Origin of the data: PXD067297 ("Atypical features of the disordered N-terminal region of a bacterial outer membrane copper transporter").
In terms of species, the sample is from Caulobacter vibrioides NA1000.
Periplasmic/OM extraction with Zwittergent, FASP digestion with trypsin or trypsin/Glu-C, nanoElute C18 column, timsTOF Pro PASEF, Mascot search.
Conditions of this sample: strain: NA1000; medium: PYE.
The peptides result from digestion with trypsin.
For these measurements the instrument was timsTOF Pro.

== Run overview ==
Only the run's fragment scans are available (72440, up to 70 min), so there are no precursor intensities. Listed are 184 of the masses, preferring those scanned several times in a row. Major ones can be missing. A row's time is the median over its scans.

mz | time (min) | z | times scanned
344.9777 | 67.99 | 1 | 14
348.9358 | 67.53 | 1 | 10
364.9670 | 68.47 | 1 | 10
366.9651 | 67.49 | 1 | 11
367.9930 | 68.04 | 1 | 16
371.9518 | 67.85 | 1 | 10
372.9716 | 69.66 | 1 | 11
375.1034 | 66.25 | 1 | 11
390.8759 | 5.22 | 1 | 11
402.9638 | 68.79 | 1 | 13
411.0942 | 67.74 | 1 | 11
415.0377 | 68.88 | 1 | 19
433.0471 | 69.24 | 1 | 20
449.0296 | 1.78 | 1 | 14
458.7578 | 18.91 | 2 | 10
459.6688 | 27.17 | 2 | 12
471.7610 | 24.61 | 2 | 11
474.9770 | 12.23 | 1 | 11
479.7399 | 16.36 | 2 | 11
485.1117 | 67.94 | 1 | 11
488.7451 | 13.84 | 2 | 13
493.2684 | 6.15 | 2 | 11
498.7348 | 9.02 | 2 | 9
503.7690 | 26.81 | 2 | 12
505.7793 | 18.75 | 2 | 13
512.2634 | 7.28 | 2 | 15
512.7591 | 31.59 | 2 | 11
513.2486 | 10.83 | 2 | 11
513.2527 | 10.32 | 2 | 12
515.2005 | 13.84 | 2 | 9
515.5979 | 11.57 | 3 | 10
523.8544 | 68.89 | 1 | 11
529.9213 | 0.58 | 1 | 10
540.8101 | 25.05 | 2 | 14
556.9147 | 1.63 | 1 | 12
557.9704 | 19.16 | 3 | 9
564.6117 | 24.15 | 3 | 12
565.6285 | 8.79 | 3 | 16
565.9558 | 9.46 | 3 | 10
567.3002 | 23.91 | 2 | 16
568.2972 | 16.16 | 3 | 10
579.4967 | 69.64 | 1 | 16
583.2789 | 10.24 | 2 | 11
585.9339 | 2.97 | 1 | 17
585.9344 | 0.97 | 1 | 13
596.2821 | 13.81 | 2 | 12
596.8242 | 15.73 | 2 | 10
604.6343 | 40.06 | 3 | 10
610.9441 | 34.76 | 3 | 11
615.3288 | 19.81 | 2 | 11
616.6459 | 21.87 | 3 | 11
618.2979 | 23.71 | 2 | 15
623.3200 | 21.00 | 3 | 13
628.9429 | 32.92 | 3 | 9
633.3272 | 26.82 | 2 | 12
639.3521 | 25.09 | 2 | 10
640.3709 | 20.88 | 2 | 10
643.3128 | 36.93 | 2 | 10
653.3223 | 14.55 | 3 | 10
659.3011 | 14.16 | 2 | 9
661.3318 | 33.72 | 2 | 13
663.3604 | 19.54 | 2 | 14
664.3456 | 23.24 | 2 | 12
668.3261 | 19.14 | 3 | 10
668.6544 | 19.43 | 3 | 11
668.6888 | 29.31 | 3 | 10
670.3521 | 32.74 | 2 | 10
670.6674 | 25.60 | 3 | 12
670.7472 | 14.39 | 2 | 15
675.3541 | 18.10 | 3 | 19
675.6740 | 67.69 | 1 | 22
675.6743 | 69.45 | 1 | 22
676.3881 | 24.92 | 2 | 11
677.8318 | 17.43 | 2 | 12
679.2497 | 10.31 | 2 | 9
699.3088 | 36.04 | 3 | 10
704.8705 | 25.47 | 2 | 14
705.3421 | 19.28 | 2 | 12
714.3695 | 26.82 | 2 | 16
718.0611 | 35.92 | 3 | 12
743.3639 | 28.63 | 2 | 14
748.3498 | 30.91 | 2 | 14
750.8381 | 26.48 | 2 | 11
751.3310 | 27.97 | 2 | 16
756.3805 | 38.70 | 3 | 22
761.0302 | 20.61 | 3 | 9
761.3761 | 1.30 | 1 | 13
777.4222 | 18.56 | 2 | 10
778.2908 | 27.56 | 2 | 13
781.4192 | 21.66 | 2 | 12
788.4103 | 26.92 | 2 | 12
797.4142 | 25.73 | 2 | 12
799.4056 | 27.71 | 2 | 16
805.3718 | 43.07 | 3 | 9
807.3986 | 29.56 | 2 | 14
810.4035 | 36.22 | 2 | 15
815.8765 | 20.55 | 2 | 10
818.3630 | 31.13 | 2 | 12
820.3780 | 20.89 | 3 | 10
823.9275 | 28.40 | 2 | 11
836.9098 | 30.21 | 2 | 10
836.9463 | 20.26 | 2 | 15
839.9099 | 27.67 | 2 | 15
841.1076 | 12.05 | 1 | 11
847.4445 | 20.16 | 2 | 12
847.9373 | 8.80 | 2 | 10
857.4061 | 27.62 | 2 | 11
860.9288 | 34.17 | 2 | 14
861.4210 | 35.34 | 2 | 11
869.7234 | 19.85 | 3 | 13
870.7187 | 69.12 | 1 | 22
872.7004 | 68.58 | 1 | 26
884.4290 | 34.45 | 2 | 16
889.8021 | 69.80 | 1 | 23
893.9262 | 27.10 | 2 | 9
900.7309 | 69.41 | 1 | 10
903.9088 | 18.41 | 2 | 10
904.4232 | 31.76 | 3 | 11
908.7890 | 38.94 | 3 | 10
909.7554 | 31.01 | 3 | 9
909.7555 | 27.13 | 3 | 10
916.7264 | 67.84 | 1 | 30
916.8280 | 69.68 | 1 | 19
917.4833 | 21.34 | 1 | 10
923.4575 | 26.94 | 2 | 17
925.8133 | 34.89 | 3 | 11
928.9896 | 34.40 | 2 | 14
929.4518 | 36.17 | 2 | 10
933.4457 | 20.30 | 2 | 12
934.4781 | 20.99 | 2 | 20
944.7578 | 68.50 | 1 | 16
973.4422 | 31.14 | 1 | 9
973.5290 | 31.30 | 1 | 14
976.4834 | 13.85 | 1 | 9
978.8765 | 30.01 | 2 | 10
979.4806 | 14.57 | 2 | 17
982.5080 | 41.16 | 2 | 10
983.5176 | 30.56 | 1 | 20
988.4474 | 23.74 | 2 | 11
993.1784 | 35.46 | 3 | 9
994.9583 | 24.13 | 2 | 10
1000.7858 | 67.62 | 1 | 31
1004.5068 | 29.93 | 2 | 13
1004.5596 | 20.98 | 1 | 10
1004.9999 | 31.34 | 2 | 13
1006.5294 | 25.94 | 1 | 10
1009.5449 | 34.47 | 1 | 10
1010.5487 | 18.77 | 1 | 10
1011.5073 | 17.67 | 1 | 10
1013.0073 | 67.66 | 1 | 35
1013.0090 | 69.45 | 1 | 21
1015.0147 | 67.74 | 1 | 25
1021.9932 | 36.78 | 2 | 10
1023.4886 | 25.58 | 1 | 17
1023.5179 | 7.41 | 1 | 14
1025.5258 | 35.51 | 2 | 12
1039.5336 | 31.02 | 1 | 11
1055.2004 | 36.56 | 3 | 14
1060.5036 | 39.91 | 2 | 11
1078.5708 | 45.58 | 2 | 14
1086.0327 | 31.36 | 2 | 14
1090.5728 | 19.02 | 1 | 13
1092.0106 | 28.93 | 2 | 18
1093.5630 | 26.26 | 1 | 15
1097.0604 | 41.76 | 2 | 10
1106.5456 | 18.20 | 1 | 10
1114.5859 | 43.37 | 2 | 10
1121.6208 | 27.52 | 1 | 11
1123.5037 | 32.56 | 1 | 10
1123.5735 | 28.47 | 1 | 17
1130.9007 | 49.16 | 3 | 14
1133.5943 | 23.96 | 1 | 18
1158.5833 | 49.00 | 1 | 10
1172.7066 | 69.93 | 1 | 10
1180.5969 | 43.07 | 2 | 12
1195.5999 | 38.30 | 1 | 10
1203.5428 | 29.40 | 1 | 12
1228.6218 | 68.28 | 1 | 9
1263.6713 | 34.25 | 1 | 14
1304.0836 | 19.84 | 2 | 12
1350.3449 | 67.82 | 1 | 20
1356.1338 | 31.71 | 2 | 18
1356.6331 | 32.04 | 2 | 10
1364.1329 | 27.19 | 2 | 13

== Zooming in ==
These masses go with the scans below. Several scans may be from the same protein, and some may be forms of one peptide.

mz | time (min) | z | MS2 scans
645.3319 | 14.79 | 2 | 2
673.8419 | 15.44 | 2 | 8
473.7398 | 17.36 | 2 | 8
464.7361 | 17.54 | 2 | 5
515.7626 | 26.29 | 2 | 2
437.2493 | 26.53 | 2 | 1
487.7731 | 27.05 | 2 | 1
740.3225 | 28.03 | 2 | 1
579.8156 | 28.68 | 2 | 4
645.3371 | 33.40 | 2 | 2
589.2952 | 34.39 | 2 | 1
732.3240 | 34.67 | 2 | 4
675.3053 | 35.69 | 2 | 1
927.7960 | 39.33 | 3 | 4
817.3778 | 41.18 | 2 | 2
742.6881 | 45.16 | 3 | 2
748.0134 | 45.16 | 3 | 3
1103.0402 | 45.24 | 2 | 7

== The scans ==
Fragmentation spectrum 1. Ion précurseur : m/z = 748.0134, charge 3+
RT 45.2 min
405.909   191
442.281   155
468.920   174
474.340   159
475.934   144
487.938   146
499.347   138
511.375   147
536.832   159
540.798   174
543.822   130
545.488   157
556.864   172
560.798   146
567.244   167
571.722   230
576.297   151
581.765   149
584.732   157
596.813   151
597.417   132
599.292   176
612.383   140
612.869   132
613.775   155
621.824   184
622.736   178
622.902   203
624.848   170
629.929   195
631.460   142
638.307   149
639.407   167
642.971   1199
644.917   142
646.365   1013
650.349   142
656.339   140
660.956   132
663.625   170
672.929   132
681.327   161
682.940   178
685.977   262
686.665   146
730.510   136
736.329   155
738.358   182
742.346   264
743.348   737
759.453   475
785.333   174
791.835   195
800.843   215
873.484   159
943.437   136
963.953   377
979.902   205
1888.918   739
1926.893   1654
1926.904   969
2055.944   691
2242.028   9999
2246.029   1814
Identified fragments: -
Shortlist: no reliable match

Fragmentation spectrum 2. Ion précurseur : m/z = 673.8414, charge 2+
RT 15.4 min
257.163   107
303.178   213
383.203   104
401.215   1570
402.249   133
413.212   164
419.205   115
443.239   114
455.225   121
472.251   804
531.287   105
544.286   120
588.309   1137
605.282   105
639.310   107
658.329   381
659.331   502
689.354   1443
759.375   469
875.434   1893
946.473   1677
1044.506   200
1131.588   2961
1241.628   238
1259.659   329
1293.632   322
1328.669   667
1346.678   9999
Identified fragments: y3 at 303.178; y4 at 402.249; y5 at 531.287; y6 at 588.309; y7 at 689.354; y8 at 875.434; y9 at 946.473; y10 at 1131.588; y11 at 1259.659; b3 at 401.215; b4 at 472.251; b5 at 658.329; b6 at 759.375; b9 at 1044.506; y11-H2O at 1241.628; b3-H2O at 383.203; b4-NH3 at 455.225; precursor at 1346.678; int. K(cam)A at 257.163; int. K(cam)AW at 443.239; int. K(cam)AWT at 544.286
Shortlist:
1. SQK(cam)AWTGEVGAR (high, 90%)

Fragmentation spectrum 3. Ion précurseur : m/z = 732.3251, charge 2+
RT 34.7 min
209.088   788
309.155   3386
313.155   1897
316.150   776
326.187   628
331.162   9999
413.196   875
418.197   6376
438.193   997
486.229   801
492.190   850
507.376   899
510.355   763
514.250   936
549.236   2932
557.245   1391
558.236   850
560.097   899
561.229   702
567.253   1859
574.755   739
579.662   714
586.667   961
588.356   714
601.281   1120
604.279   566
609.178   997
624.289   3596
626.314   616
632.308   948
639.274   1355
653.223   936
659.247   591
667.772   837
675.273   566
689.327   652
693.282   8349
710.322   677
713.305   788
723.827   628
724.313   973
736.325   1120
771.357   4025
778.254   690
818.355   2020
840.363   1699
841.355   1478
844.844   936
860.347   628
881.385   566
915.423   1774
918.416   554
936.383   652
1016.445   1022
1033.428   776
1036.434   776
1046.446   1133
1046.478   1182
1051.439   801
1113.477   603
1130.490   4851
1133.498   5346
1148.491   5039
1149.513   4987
Identified fragments: y3 at 331.162; y4 at 418.197; y5 at 549.236; y7 at 693.282; y8 at 840.363; y10 at 1051.439; y11 at 1148.491; b3 at 316.150; b4 at 413.196; b6 at 624.289; b7 at 771.357; b9 at 915.423; b10 at 1046.446; b11 at 1133.498; y3-H2O at 313.155; y7-H2O at 675.273; y9-H2O at 936.383; y10-H2O at 1033.428; y11-H2O at 1130.490; precursor-NH3²⁺ at 723.827; int. PPN at 309.155
Shortlist:
1. SVEPPNFGSMSPTN (very high, 99%)

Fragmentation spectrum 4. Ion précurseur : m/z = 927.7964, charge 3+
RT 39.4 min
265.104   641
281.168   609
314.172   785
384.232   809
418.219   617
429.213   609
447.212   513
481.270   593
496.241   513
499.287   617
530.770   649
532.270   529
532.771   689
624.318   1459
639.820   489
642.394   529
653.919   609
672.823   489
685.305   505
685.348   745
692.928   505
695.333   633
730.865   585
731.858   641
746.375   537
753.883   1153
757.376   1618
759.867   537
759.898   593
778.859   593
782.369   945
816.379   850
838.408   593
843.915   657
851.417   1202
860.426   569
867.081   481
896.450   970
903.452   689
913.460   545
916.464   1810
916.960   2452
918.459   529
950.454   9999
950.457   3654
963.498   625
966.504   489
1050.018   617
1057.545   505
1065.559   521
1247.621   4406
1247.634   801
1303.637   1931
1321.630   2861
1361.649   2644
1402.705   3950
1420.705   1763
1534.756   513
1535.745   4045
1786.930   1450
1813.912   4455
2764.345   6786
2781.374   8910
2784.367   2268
Identified fragments: y4 at 447.212; y6 at 695.333; y7 at 782.369; y9 at 950.457; y10²⁺ at 532.270; y12 at 1247.621; y12²⁺ at 624.318; y13 at 1361.649; y14²⁺ at 730.865; b3 at 314.172; b4 at 499.287; b6 at 685.348; b7 at 816.379; b9 at 1057.545; b11 at 1321.630; b12 at 1420.705; b13 at 1534.756; b16²⁺ at 916.464; y4-H2O at 429.213; y13-NH3²⁺ at 672.823; y17-NH3²⁺ at 918.459; b4-H2O at 481.270; b11-H2O at 1303.637; b12-H2O at 1402.705; b15-NH3²⁺ at 851.417; b16-H2O at 1813.912; precursor at 2781.374; y10²⁺ isotope at 532.771; b16²⁺ isotope at 916.960
Shortlist:
1. AELK(cam)GEMLQYTVNPSIPASTFNADK (moderate, 70%)
2. anything else (very low, 30%)

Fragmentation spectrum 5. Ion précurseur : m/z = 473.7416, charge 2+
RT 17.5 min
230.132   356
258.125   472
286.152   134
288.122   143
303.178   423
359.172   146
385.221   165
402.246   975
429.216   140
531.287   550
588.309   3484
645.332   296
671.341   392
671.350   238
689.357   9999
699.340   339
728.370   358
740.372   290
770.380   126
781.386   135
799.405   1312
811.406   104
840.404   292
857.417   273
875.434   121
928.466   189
Relative to scan 2, the neutral mass is about 400.20 Da lighter. Shared peaks include scan 2's y3, y4, y5, y6, y7 and y8. Shifted by that mass: that scan's b5 to 258.125 (b2 here), b6 to 359.172 (b3 here).
Identified fragments: y3 at 303.178; y4 at 402.246; y5 at 531.287; y6 at 588.309; y7 at 689.357; y8 at 875.434; b2 at 258.125; b3 at 359.172; y3-NH3 at 286.152; y4-NH3 at 385.221; y7-H2O at 671.350; y8-H2O at 857.417; y8-H2O²⁺ at 429.216; a2 at 230.132
Shortlist:
1. AWTGEVGAR (very high, 99%)

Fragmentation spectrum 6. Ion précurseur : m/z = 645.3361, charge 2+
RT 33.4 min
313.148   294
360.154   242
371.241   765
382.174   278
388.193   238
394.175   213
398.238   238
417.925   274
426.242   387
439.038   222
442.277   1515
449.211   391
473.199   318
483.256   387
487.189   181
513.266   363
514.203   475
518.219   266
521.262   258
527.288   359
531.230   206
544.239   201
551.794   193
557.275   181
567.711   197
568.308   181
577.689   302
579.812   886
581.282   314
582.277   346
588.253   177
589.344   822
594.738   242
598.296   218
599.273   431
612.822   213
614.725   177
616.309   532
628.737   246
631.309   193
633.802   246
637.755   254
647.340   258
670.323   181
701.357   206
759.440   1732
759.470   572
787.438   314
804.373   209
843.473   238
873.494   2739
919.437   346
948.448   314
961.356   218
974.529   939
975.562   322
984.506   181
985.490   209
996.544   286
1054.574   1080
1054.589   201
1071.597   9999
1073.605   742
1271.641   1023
Identified fragments: y3 at 371.241; y4 at 442.277; y5 at 589.344; y7 at 759.440; y8 at 873.494; y9 at 974.529; y10 at 1071.597; y11²⁺ at 579.812; b5 at 531.230; b9 at 919.437; y10-NH3 at 1054.574; y10-H2O²⁺ at 527.288; b5-NH3 at 514.203; int. PTNIG at 483.256
Shortlist:
1. MSPTNIGFAPVR (very high, 99%)

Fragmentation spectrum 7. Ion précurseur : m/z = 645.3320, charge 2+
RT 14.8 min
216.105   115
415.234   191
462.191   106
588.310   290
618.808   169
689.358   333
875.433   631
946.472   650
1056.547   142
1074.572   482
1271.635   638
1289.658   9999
Compared with scan 2, the neutral mass is about 57.02 Da lighter. Shared peaks include scan 2's y6, y7, y8 and y9. Shifted by that mass: scan 2's b4 to 415.234, y10 to 1074.572.
Identified fragments: y6 at 588.310; y7 at 689.358; y8 at 875.433; y9 at 946.472; y10 at 1074.572; b4 at 415.234; y10-H2O at 1056.547; precursor at 1289.658
Shortlist:
1. SQKAWTGEVGAR (high, 90%)

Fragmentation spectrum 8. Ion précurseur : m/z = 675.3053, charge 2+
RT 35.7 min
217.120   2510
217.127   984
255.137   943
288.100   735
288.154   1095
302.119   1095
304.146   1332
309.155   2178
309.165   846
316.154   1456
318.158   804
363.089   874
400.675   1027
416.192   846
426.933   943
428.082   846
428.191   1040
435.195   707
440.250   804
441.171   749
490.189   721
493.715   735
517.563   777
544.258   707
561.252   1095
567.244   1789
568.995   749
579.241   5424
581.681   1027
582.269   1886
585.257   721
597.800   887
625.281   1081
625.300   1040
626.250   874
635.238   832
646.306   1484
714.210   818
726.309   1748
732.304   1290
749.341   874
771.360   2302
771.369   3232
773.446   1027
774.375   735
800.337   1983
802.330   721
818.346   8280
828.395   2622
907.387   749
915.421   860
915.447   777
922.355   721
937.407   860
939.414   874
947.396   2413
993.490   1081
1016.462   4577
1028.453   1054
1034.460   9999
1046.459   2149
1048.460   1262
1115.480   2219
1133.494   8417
Relative to scan 3, the neutral mass is about 114.04 Da lighter. Recurring here: that scan's b3, b7, b9, b10 and b11. Moved by the same mass: that scan's y3 to 217.120 (y2 here), y5 to 435.195 (y4 here), y7 to 579.241 (y6 here), y8 to 726.309 (y7 here), y10 to 937.407 (y9 here).
Identified fragments: y2 at 217.120; y3 at 304.146; y4 at 435.195; y6 at 579.241; y7 at 726.309; y9 at 937.407; y10 at 1034.460; b3 at 316.154; b7 at 771.369; b8 at 828.395; b9 at 915.421; b10 at 1046.459; b11 at 1133.494; y10-H2O at 1016.462; b10-H2O at 1028.453; b11-H2O at 1115.480; a3 at 288.154; int. PPN at 309.155; int. PNFG at 416.192
Shortlist:
1. SVEPPNFGSMSPT (very high, 99%)

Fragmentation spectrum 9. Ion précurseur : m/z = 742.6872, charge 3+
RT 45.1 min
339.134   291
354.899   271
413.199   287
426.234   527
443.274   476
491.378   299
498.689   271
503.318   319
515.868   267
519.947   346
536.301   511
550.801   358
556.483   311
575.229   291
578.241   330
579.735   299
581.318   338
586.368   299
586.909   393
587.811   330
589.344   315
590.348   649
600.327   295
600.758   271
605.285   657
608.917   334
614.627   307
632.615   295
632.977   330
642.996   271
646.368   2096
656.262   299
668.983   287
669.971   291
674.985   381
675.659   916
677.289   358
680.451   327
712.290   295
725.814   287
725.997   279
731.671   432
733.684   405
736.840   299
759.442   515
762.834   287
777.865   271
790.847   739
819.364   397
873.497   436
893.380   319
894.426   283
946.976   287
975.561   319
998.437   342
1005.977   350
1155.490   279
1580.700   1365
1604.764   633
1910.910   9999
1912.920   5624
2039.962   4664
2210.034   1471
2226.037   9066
Identified fragments: -
Shortlist: no reliable match

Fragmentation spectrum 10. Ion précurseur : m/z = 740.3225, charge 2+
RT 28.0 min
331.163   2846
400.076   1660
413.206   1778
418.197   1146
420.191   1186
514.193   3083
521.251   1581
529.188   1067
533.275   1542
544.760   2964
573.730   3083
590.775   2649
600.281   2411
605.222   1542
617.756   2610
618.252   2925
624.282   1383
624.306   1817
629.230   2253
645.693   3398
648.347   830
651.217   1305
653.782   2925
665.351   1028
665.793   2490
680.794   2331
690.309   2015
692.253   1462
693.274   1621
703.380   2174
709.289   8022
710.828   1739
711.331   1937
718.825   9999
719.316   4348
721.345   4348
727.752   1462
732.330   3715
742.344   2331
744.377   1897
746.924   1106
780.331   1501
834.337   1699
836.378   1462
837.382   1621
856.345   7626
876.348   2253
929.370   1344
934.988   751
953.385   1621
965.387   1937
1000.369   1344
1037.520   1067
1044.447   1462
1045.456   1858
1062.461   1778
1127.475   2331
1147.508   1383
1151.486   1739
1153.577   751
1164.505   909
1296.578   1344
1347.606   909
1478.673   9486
Against scan 3, the neutral mass is about 15.99 Da heavier. Recurring here: scan 3's b4, y3 and y4. Moved by the same mass: that scan's b10 to 1062.461, y7 to 709.289, y8 to 856.345, y11 to 1164.505.
Identified fragments: y3 at 331.163; y4 at 418.197; y7 at 709.289; y8 at 856.345; y11 at 1164.505; b4 at 413.206; b6 at 624.306; b10 at 1062.461; b13 at 1347.606; y7-NH3 at 692.253; y9-NH3 at 953.385; b10-H2O at 1044.447; int. PPNFGS at 600.281; b10-H2O isotope at 1045.456
Shortlist:
1. SVEPPNFGSM(ox)SPTN (very high, 99%)

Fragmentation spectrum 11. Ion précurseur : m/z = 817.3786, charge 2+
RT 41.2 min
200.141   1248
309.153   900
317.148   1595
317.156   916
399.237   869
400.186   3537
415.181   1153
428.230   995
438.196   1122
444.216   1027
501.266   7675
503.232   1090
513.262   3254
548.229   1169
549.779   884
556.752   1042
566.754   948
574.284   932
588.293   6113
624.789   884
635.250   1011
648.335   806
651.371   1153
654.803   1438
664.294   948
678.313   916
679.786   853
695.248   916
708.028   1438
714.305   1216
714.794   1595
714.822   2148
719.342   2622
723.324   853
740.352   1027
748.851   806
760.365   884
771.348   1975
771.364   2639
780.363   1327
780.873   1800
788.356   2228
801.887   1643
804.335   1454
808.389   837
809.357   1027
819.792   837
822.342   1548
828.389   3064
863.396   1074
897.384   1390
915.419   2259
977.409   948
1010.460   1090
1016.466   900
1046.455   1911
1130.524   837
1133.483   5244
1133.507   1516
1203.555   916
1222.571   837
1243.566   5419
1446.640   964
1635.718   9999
Against scan 3, this peptide measures about 170.11 Da heavier. Recurring here: that scan's b7, b9, b10 and b11. Shifted by that mass: that scan's y3 to 501.266 (y5 here), y4 to 588.293 (y6 here), y5 to 719.342 (y7 here), y7 to 863.396 (y9 here), y8 to 1010.460 (y10 here).
Identified fragments: y5 at 501.266; y6 at 588.293; y7 at 719.342; y9 at 863.396; y10 at 1010.460; b7 at 771.364; b8 at 828.389; b9 at 915.419; b10 at 1046.455; b11 at 1133.483; y8-H2O at 788.356; y12-H2O at 1203.555; precursor-H2O²⁺ at 808.389; int. PPN at 309.153; int. EPPN at 438.196
Shortlist:
1. SVEPPNFGSMSPTNIG (high, 90%)

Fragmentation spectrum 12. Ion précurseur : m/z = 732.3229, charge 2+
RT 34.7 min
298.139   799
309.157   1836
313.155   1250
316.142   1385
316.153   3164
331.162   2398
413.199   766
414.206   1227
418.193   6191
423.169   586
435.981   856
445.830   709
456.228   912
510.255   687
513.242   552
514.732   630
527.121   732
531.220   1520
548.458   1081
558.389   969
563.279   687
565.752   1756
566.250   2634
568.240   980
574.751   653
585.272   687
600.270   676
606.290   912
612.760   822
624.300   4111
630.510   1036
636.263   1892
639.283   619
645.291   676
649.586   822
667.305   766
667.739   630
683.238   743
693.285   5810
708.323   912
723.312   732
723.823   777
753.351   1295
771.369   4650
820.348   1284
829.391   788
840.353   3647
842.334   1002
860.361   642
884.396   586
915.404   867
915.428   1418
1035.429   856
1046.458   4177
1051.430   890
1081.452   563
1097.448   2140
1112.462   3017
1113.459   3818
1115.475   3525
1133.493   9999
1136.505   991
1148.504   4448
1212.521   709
The same precursor as scan 3 and at about the same time. Shared peaks include scan 3's b9, b10, b11, y3, y4, y7, y8 and y11.
Identified fragments: y3 at 331.162; y4 at 418.193; y6 at 636.263; y7 at 693.285; y8 at 840.353; y11 at 1148.504; b3 at 316.153; b4 at 413.199; b5 at 510.255; b6 at 624.300; b7 at 771.369; b9 at 915.428; b10 at 1046.458; b11 at 1133.493; y3-H2O at 313.155; y5-H2O at 531.220; b3-H2O at 298.139; b6-H2O at 606.290; b7-H2O at 753.351; b11-H2O at 1115.475; b12-H2O at 1212.521; precursor-H2O²⁺ at 723.312; precursor-NH3²⁺ at 723.823; int. PPN at 309.157; int. FGSM at 423.169; int. PPNF at 456.228; int. PPNFG at 513.242
Shortlist:
1. SVEPPNFGSMSPTN (very high, 99%)

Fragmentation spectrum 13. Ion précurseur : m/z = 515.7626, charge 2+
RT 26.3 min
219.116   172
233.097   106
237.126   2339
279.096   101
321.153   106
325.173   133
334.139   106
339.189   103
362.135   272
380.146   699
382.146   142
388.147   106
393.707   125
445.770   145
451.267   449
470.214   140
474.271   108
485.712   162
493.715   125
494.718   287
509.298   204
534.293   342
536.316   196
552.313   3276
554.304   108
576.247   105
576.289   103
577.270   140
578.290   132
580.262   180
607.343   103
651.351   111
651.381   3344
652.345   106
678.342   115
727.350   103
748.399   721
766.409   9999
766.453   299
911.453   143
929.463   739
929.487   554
Identified fragments: y3 at 451.267; y4 at 552.313; y5 at 651.381; y6 at 766.409; y7 at 929.463; b3 at 380.146; b5 at 580.262; y2-NH3 at 321.153; y6-H2O at 748.399; y7-H2O at 911.453; b3-H2O at 362.135; a2 at 237.126; int. YD at 279.096
Shortlist:
1. TYDVTLYR (very high, 99%)

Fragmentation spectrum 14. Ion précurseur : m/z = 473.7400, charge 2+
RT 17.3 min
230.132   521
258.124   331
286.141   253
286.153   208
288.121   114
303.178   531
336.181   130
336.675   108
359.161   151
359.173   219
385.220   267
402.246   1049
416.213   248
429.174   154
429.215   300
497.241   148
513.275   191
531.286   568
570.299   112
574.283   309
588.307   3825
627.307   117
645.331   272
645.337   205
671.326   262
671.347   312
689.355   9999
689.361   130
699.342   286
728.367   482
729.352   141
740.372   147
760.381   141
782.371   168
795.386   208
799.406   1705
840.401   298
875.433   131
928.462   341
Same precursor as scan 5 and at about the same time. The peaks in common include that scan's b2, b3, y3, y4, y5, y6, y7 and y8.
Identified fragments: y3 at 303.178; y4 at 402.246; y5 at 531.286; y6 at 588.307; y7 at 689.355; y8 at 875.433; b2 at 258.124; b3 at 359.173; y3-NH3 at 286.153; y4-NH3 at 385.220; y5-H2O at 513.275; y6-H2O at 570.299; y6-NH3²⁺ at 286.141; y7-H2O at 671.347; y7-H2O²⁺ at 336.181; y7-NH3²⁺ at 336.675; y8-H2O²⁺ at 429.215; a2 at 230.132; int. TGE at 288.121
Shortlist:
1. AWTGEVGAR (very high, 99%)

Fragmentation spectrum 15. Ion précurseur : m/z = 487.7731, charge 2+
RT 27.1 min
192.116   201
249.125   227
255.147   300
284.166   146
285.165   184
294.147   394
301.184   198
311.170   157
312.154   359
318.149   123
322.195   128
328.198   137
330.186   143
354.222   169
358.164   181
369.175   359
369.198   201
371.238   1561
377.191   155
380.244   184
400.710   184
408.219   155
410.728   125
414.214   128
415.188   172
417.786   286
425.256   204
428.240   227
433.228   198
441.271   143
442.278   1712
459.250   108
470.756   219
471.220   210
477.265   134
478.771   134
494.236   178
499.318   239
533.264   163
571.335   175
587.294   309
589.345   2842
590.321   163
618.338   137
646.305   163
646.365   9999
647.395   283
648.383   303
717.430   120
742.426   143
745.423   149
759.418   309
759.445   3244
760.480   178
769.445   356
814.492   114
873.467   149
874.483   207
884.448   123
Against scan 6, the neutral mass is about 315.13 Da lighter. Shared peaks include that scan's y3, y4, y5 and y7.
Identified fragments: y3 at 371.238; y4 at 442.278; y5 at 589.345; y6 at 646.365; y7 at 759.445; b5 at 533.264; y4-NH3 at 425.256; y7-NH3 at 742.426; b3-H2O at 311.170; b3-NH3 at 312.154; b4-NH3 at 369.175; a3 at 301.184; precursor-H2O²⁺ at 478.771
Shortlist:
1. TNIGFAPVR (very high, 99%)

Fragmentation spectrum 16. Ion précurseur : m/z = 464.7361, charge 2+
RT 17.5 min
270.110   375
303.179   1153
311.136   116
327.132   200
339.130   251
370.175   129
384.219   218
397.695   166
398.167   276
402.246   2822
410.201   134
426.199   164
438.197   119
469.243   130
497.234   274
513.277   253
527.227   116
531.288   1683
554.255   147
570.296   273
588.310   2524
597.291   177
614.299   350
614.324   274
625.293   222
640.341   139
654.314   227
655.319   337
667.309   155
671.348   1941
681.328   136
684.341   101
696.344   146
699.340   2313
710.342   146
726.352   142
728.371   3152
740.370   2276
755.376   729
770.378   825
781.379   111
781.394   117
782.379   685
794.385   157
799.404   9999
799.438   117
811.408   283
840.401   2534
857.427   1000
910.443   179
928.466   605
Compared with scan 14, this peptide measures about 18.01 Da lighter. Shared peaks include that scan's y3, y4, y5 and y6. Moved by the same mass: that scan's y7 to 671.348, y8 to 857.427.
Identified fragments: y3 at 303.179; y4 at 402.246; y5 at 531.288; y6 at 588.310; y7 at 671.348; y8 at 857.427; b5 at 527.227; y5-H2O at 513.277; y6-H2O at 570.296; y7-NH3 at 654.314; y8-NH3 at 840.401; precursor at 928.466; int. T(-h2o)GE at 270.110
Shortlist:
1. AWT(-h2o)GEVGAR (high, 90%)

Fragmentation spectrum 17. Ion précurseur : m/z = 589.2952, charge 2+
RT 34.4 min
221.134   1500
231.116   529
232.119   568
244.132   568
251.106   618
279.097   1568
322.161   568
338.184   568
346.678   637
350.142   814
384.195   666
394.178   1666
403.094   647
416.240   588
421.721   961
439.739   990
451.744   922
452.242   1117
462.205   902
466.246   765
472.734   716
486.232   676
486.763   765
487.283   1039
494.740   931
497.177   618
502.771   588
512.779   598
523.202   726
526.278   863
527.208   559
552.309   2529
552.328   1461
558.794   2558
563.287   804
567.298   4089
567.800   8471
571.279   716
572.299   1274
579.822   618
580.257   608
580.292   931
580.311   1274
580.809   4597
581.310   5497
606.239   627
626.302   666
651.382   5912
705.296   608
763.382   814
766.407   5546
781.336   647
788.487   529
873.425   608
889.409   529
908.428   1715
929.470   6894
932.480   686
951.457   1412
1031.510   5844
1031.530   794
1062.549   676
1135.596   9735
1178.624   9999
Against scan 13, the neutral mass is about 147.07 Da heavier. Shared peaks include that scan's y4, y5, y6 and y7. Moved by the same mass: that scan's b3 to 527.208 (b4 here).
Identified fragments: y2 at 338.184; y4 at 552.309; y5 at 651.382; y6 at 766.407; y7 at 929.470; b4 at 527.208; b2-H2O at 231.116; b3-H2O at 394.178; a3 at 384.195; precursor-H2O²⁺ at 580.292
Shortlist:
1. FTYDVTLYR (very high, 99%)

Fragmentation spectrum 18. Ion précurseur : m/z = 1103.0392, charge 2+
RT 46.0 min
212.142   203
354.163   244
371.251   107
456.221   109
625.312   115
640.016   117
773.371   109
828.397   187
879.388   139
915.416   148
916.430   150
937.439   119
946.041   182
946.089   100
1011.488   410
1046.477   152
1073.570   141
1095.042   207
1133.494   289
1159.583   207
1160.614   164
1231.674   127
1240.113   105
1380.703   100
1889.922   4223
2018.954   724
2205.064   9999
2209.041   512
Identified fragments: y18 at 1889.922; y19 at 2018.954; b8 at 828.397; b9 at 915.416; b10 at 1046.477; b11 at 1133.494; precursor at 2205.064; int. PPNF at 456.221
Shortlist:
1. SVEPPNFGSMSPTN(deam)IGFAPVR (very low, 35%)
2. anything else (moderate, 65%)

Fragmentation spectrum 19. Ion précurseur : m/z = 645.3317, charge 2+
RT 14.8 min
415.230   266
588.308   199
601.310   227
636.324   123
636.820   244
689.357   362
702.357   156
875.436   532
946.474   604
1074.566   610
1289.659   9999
The same precursor as scan 7 and at about the same time. Shared peaks include that scan's b4, y6, y7, y8, y9 and y10.
Identified fragments: y6 at 588.308; y7 at 689.357; y8 at 875.436; y9 at 946.474; y10 at 1074.566; b4 at 415.230; b5 at 601.310; b6 at 702.357; precursor-H2O²⁺ at 636.324; precursor-NH3²⁺ at 636.820; precursor at 1289.659
Shortlist:
1. SQKAWTGEVGAR (high, 90%)

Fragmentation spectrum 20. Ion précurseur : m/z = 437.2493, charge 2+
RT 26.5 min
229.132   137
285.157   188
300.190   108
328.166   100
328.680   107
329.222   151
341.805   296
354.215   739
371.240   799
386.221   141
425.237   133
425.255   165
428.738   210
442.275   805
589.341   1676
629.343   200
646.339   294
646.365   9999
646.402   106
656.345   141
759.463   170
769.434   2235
Compared with scan 15, the neutral mass is about 101.05 Da lighter. Recurring here: scan 15's y3, y4, y5, y6 and y7.
Identified fragments: y3 at 371.240; y4 at 442.275; y5 at 589.341; y6 at 646.365; y7 at 759.463; b3 at 285.157; y3-NH3 at 354.215; y4-NH3 at 425.255; y6-NH3 at 629.343; precursor-NH3²⁺ at 428.738
Shortlist:
1. NIGFAPVR (very high, 99%)

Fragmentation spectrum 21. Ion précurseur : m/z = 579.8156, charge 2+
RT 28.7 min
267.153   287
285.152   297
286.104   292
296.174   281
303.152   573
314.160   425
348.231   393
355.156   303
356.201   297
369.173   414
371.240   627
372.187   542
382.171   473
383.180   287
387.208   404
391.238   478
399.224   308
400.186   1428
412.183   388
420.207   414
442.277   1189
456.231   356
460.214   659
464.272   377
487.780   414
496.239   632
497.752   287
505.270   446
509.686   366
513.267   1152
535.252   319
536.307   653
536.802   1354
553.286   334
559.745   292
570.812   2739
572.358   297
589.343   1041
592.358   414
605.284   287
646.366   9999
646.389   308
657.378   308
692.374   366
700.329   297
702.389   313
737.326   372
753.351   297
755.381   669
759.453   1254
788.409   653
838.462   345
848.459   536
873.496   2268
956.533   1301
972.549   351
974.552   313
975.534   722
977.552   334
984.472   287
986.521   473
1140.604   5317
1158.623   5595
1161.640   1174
Relative to scan 6, the neutral mass is about 131.04 Da lighter. Shared peaks include scan 6's y3, y4, y5, y7, y8 and y9. Moved by the same mass: that scan's b5 to 400.186 (b4 here), b9 to 788.409 (b8 here).
Identified fragments: y3 at 371.240; y4 at 442.277; y5 at 589.343; y6 at 646.366; y7 at 759.453; y8 at 873.496; y9 at 974.552; y9²⁺ at 487.780; y10²⁺ at 536.307; b4 at 400.186; b5 at 513.267; b8 at 788.409; y9-H2O at 956.533; b4-H2O at 382.171; b5-NH3 at 496.239; b7-NH3 at 700.329; a4 at 372.187; precursor-H2O²⁺ at 570.812; precursor at 1158.623
Shortlist:
1. SPTNIGFAPVR (very high, 99%)

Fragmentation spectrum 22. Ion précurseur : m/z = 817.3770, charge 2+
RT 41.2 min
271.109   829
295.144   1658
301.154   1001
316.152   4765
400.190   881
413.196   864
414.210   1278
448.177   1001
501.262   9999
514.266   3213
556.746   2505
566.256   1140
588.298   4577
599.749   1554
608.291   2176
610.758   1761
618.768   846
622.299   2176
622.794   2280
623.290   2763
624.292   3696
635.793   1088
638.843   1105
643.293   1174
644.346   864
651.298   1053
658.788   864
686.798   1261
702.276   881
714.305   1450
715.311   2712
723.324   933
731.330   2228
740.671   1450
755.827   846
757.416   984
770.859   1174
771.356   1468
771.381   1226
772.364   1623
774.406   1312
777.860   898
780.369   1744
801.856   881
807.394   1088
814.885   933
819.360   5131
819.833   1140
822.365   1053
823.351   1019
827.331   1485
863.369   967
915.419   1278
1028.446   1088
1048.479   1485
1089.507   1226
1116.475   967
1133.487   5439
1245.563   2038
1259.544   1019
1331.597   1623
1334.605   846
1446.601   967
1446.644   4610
The same precursor as scan 11 and at about the same time. Shared peaks include scan 11's b7, b9, b11, y5 and y6.
Identified fragments: y5 at 501.262; y6 at 588.298; b3 at 316.152; b4 at 413.196; b6 at 624.292; b7 at 771.356; b9 at 915.419; b11 at 1133.487; b13 at 1331.597; b10-H2O at 1028.446; b11-NH3 at 1116.475
Shortlist:
1. SVEPPNFGSMSPTNIG (very high, 99%)

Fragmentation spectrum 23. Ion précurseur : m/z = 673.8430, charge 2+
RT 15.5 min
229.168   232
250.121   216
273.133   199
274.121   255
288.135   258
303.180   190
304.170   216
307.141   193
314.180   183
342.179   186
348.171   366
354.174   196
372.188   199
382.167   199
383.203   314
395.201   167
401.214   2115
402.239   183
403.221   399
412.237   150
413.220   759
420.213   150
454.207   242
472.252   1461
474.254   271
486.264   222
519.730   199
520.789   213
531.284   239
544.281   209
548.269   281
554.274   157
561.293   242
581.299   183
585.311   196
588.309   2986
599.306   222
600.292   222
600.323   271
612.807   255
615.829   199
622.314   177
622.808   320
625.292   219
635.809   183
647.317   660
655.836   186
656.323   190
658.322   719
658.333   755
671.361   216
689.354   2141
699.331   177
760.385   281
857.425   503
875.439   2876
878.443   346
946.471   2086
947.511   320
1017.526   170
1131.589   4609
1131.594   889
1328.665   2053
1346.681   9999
The same precursor as scan 2 and at about the same time. Recurring here: scan 2's y3, y4, y5, y6, y7, y8, y9 and y10.
Identified fragments: y3 at 303.180; y4 at 402.239; y5 at 531.284; y6 at 588.309; y7 at 689.354; y8 at 875.439; y9 at 946.471; y10 at 1131.589; b3 at 401.214; b4 at 472.252; b5 at 658.333; y8-H2O at 857.425; b3-H2O at 383.203; precursor at 1346.681; int. WT at 288.135; int. QK(cam) at 314.180
Shortlist:
1. SQK(cam)AWTGEVGAR (high, 90%)

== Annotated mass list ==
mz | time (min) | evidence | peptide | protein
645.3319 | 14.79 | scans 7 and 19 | SQKAWTGEVGAR | TonB dependent receptor (A0A0H3CDK2)
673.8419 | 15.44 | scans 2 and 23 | SQK(cam)AWTGEVGAR | TonB dependent receptor (A0A0H3CDK2)
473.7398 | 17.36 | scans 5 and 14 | AWTGEVGAR | TonB dependent receptor (A0A0H3CDK2)
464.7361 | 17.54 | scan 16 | AWT(-h2o)GEVGAR | TonB dependent receptor (A0A0H3CDK2)
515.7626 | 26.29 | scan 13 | TYDVTLYR | TonB dependent receptor (A0A0H3CDK2)
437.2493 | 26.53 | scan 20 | NIGFAPVR | TonB dependent receptor (A0A0H3CDK2)
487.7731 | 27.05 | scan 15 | TNIGFAPVR | TonB dependent receptor (A0A0H3CDK2)
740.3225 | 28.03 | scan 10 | SVEPPNFGSM(ox)SPTN | TonB dependent receptor (A0A0H3CDK2)
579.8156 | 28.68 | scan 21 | SPTNIGFAPVR | TonB dependent receptor (A0A0H3CDK2)
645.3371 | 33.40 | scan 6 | MSPTNIGFAPVR | TonB dependent receptor (A0A0H3CDK2)
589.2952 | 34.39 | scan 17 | FTYDVTLYR | TonB dependent receptor (A0A0H3CDK2)
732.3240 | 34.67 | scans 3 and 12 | SVEPPNFGSMSPTN | TonB dependent receptor (A0A0H3CDK2)
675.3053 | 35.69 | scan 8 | SVEPPNFGSMSPT | TonB dependent receptor (A0A0H3CDK2)
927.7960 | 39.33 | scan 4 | AELK(cam)GEMLQYTVNPSIPASTFNADK (uncertain) | TonB dependent receptor (A0A0H3CDK2), if the peptide is right
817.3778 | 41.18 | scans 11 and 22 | SVEPPNFGSMSPTNIG | TonB dependent receptor (A0A0H3CDK2)
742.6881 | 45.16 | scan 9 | unknown | -
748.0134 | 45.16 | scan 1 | unknown | -
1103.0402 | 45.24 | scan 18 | SVEPPNFGSMSPTN(deam)IGFAPVR (only a guess) | TonB dependent receptor (A0A0H3CDK2), if the peptide is right

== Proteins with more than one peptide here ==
- Scans 2, 3, 5, 6, 7, 8, 10, 11, 12, 13, 14, 15, 16, 17, 19, 20, 21, 22 and 23: 11 peptides of TonB dependent receptor (CCNA_03615, A0A0H3CDK2). These scans cover residues 465-497 and 503-511 of its 686 residues. Scans 4 and 18 may belong here too.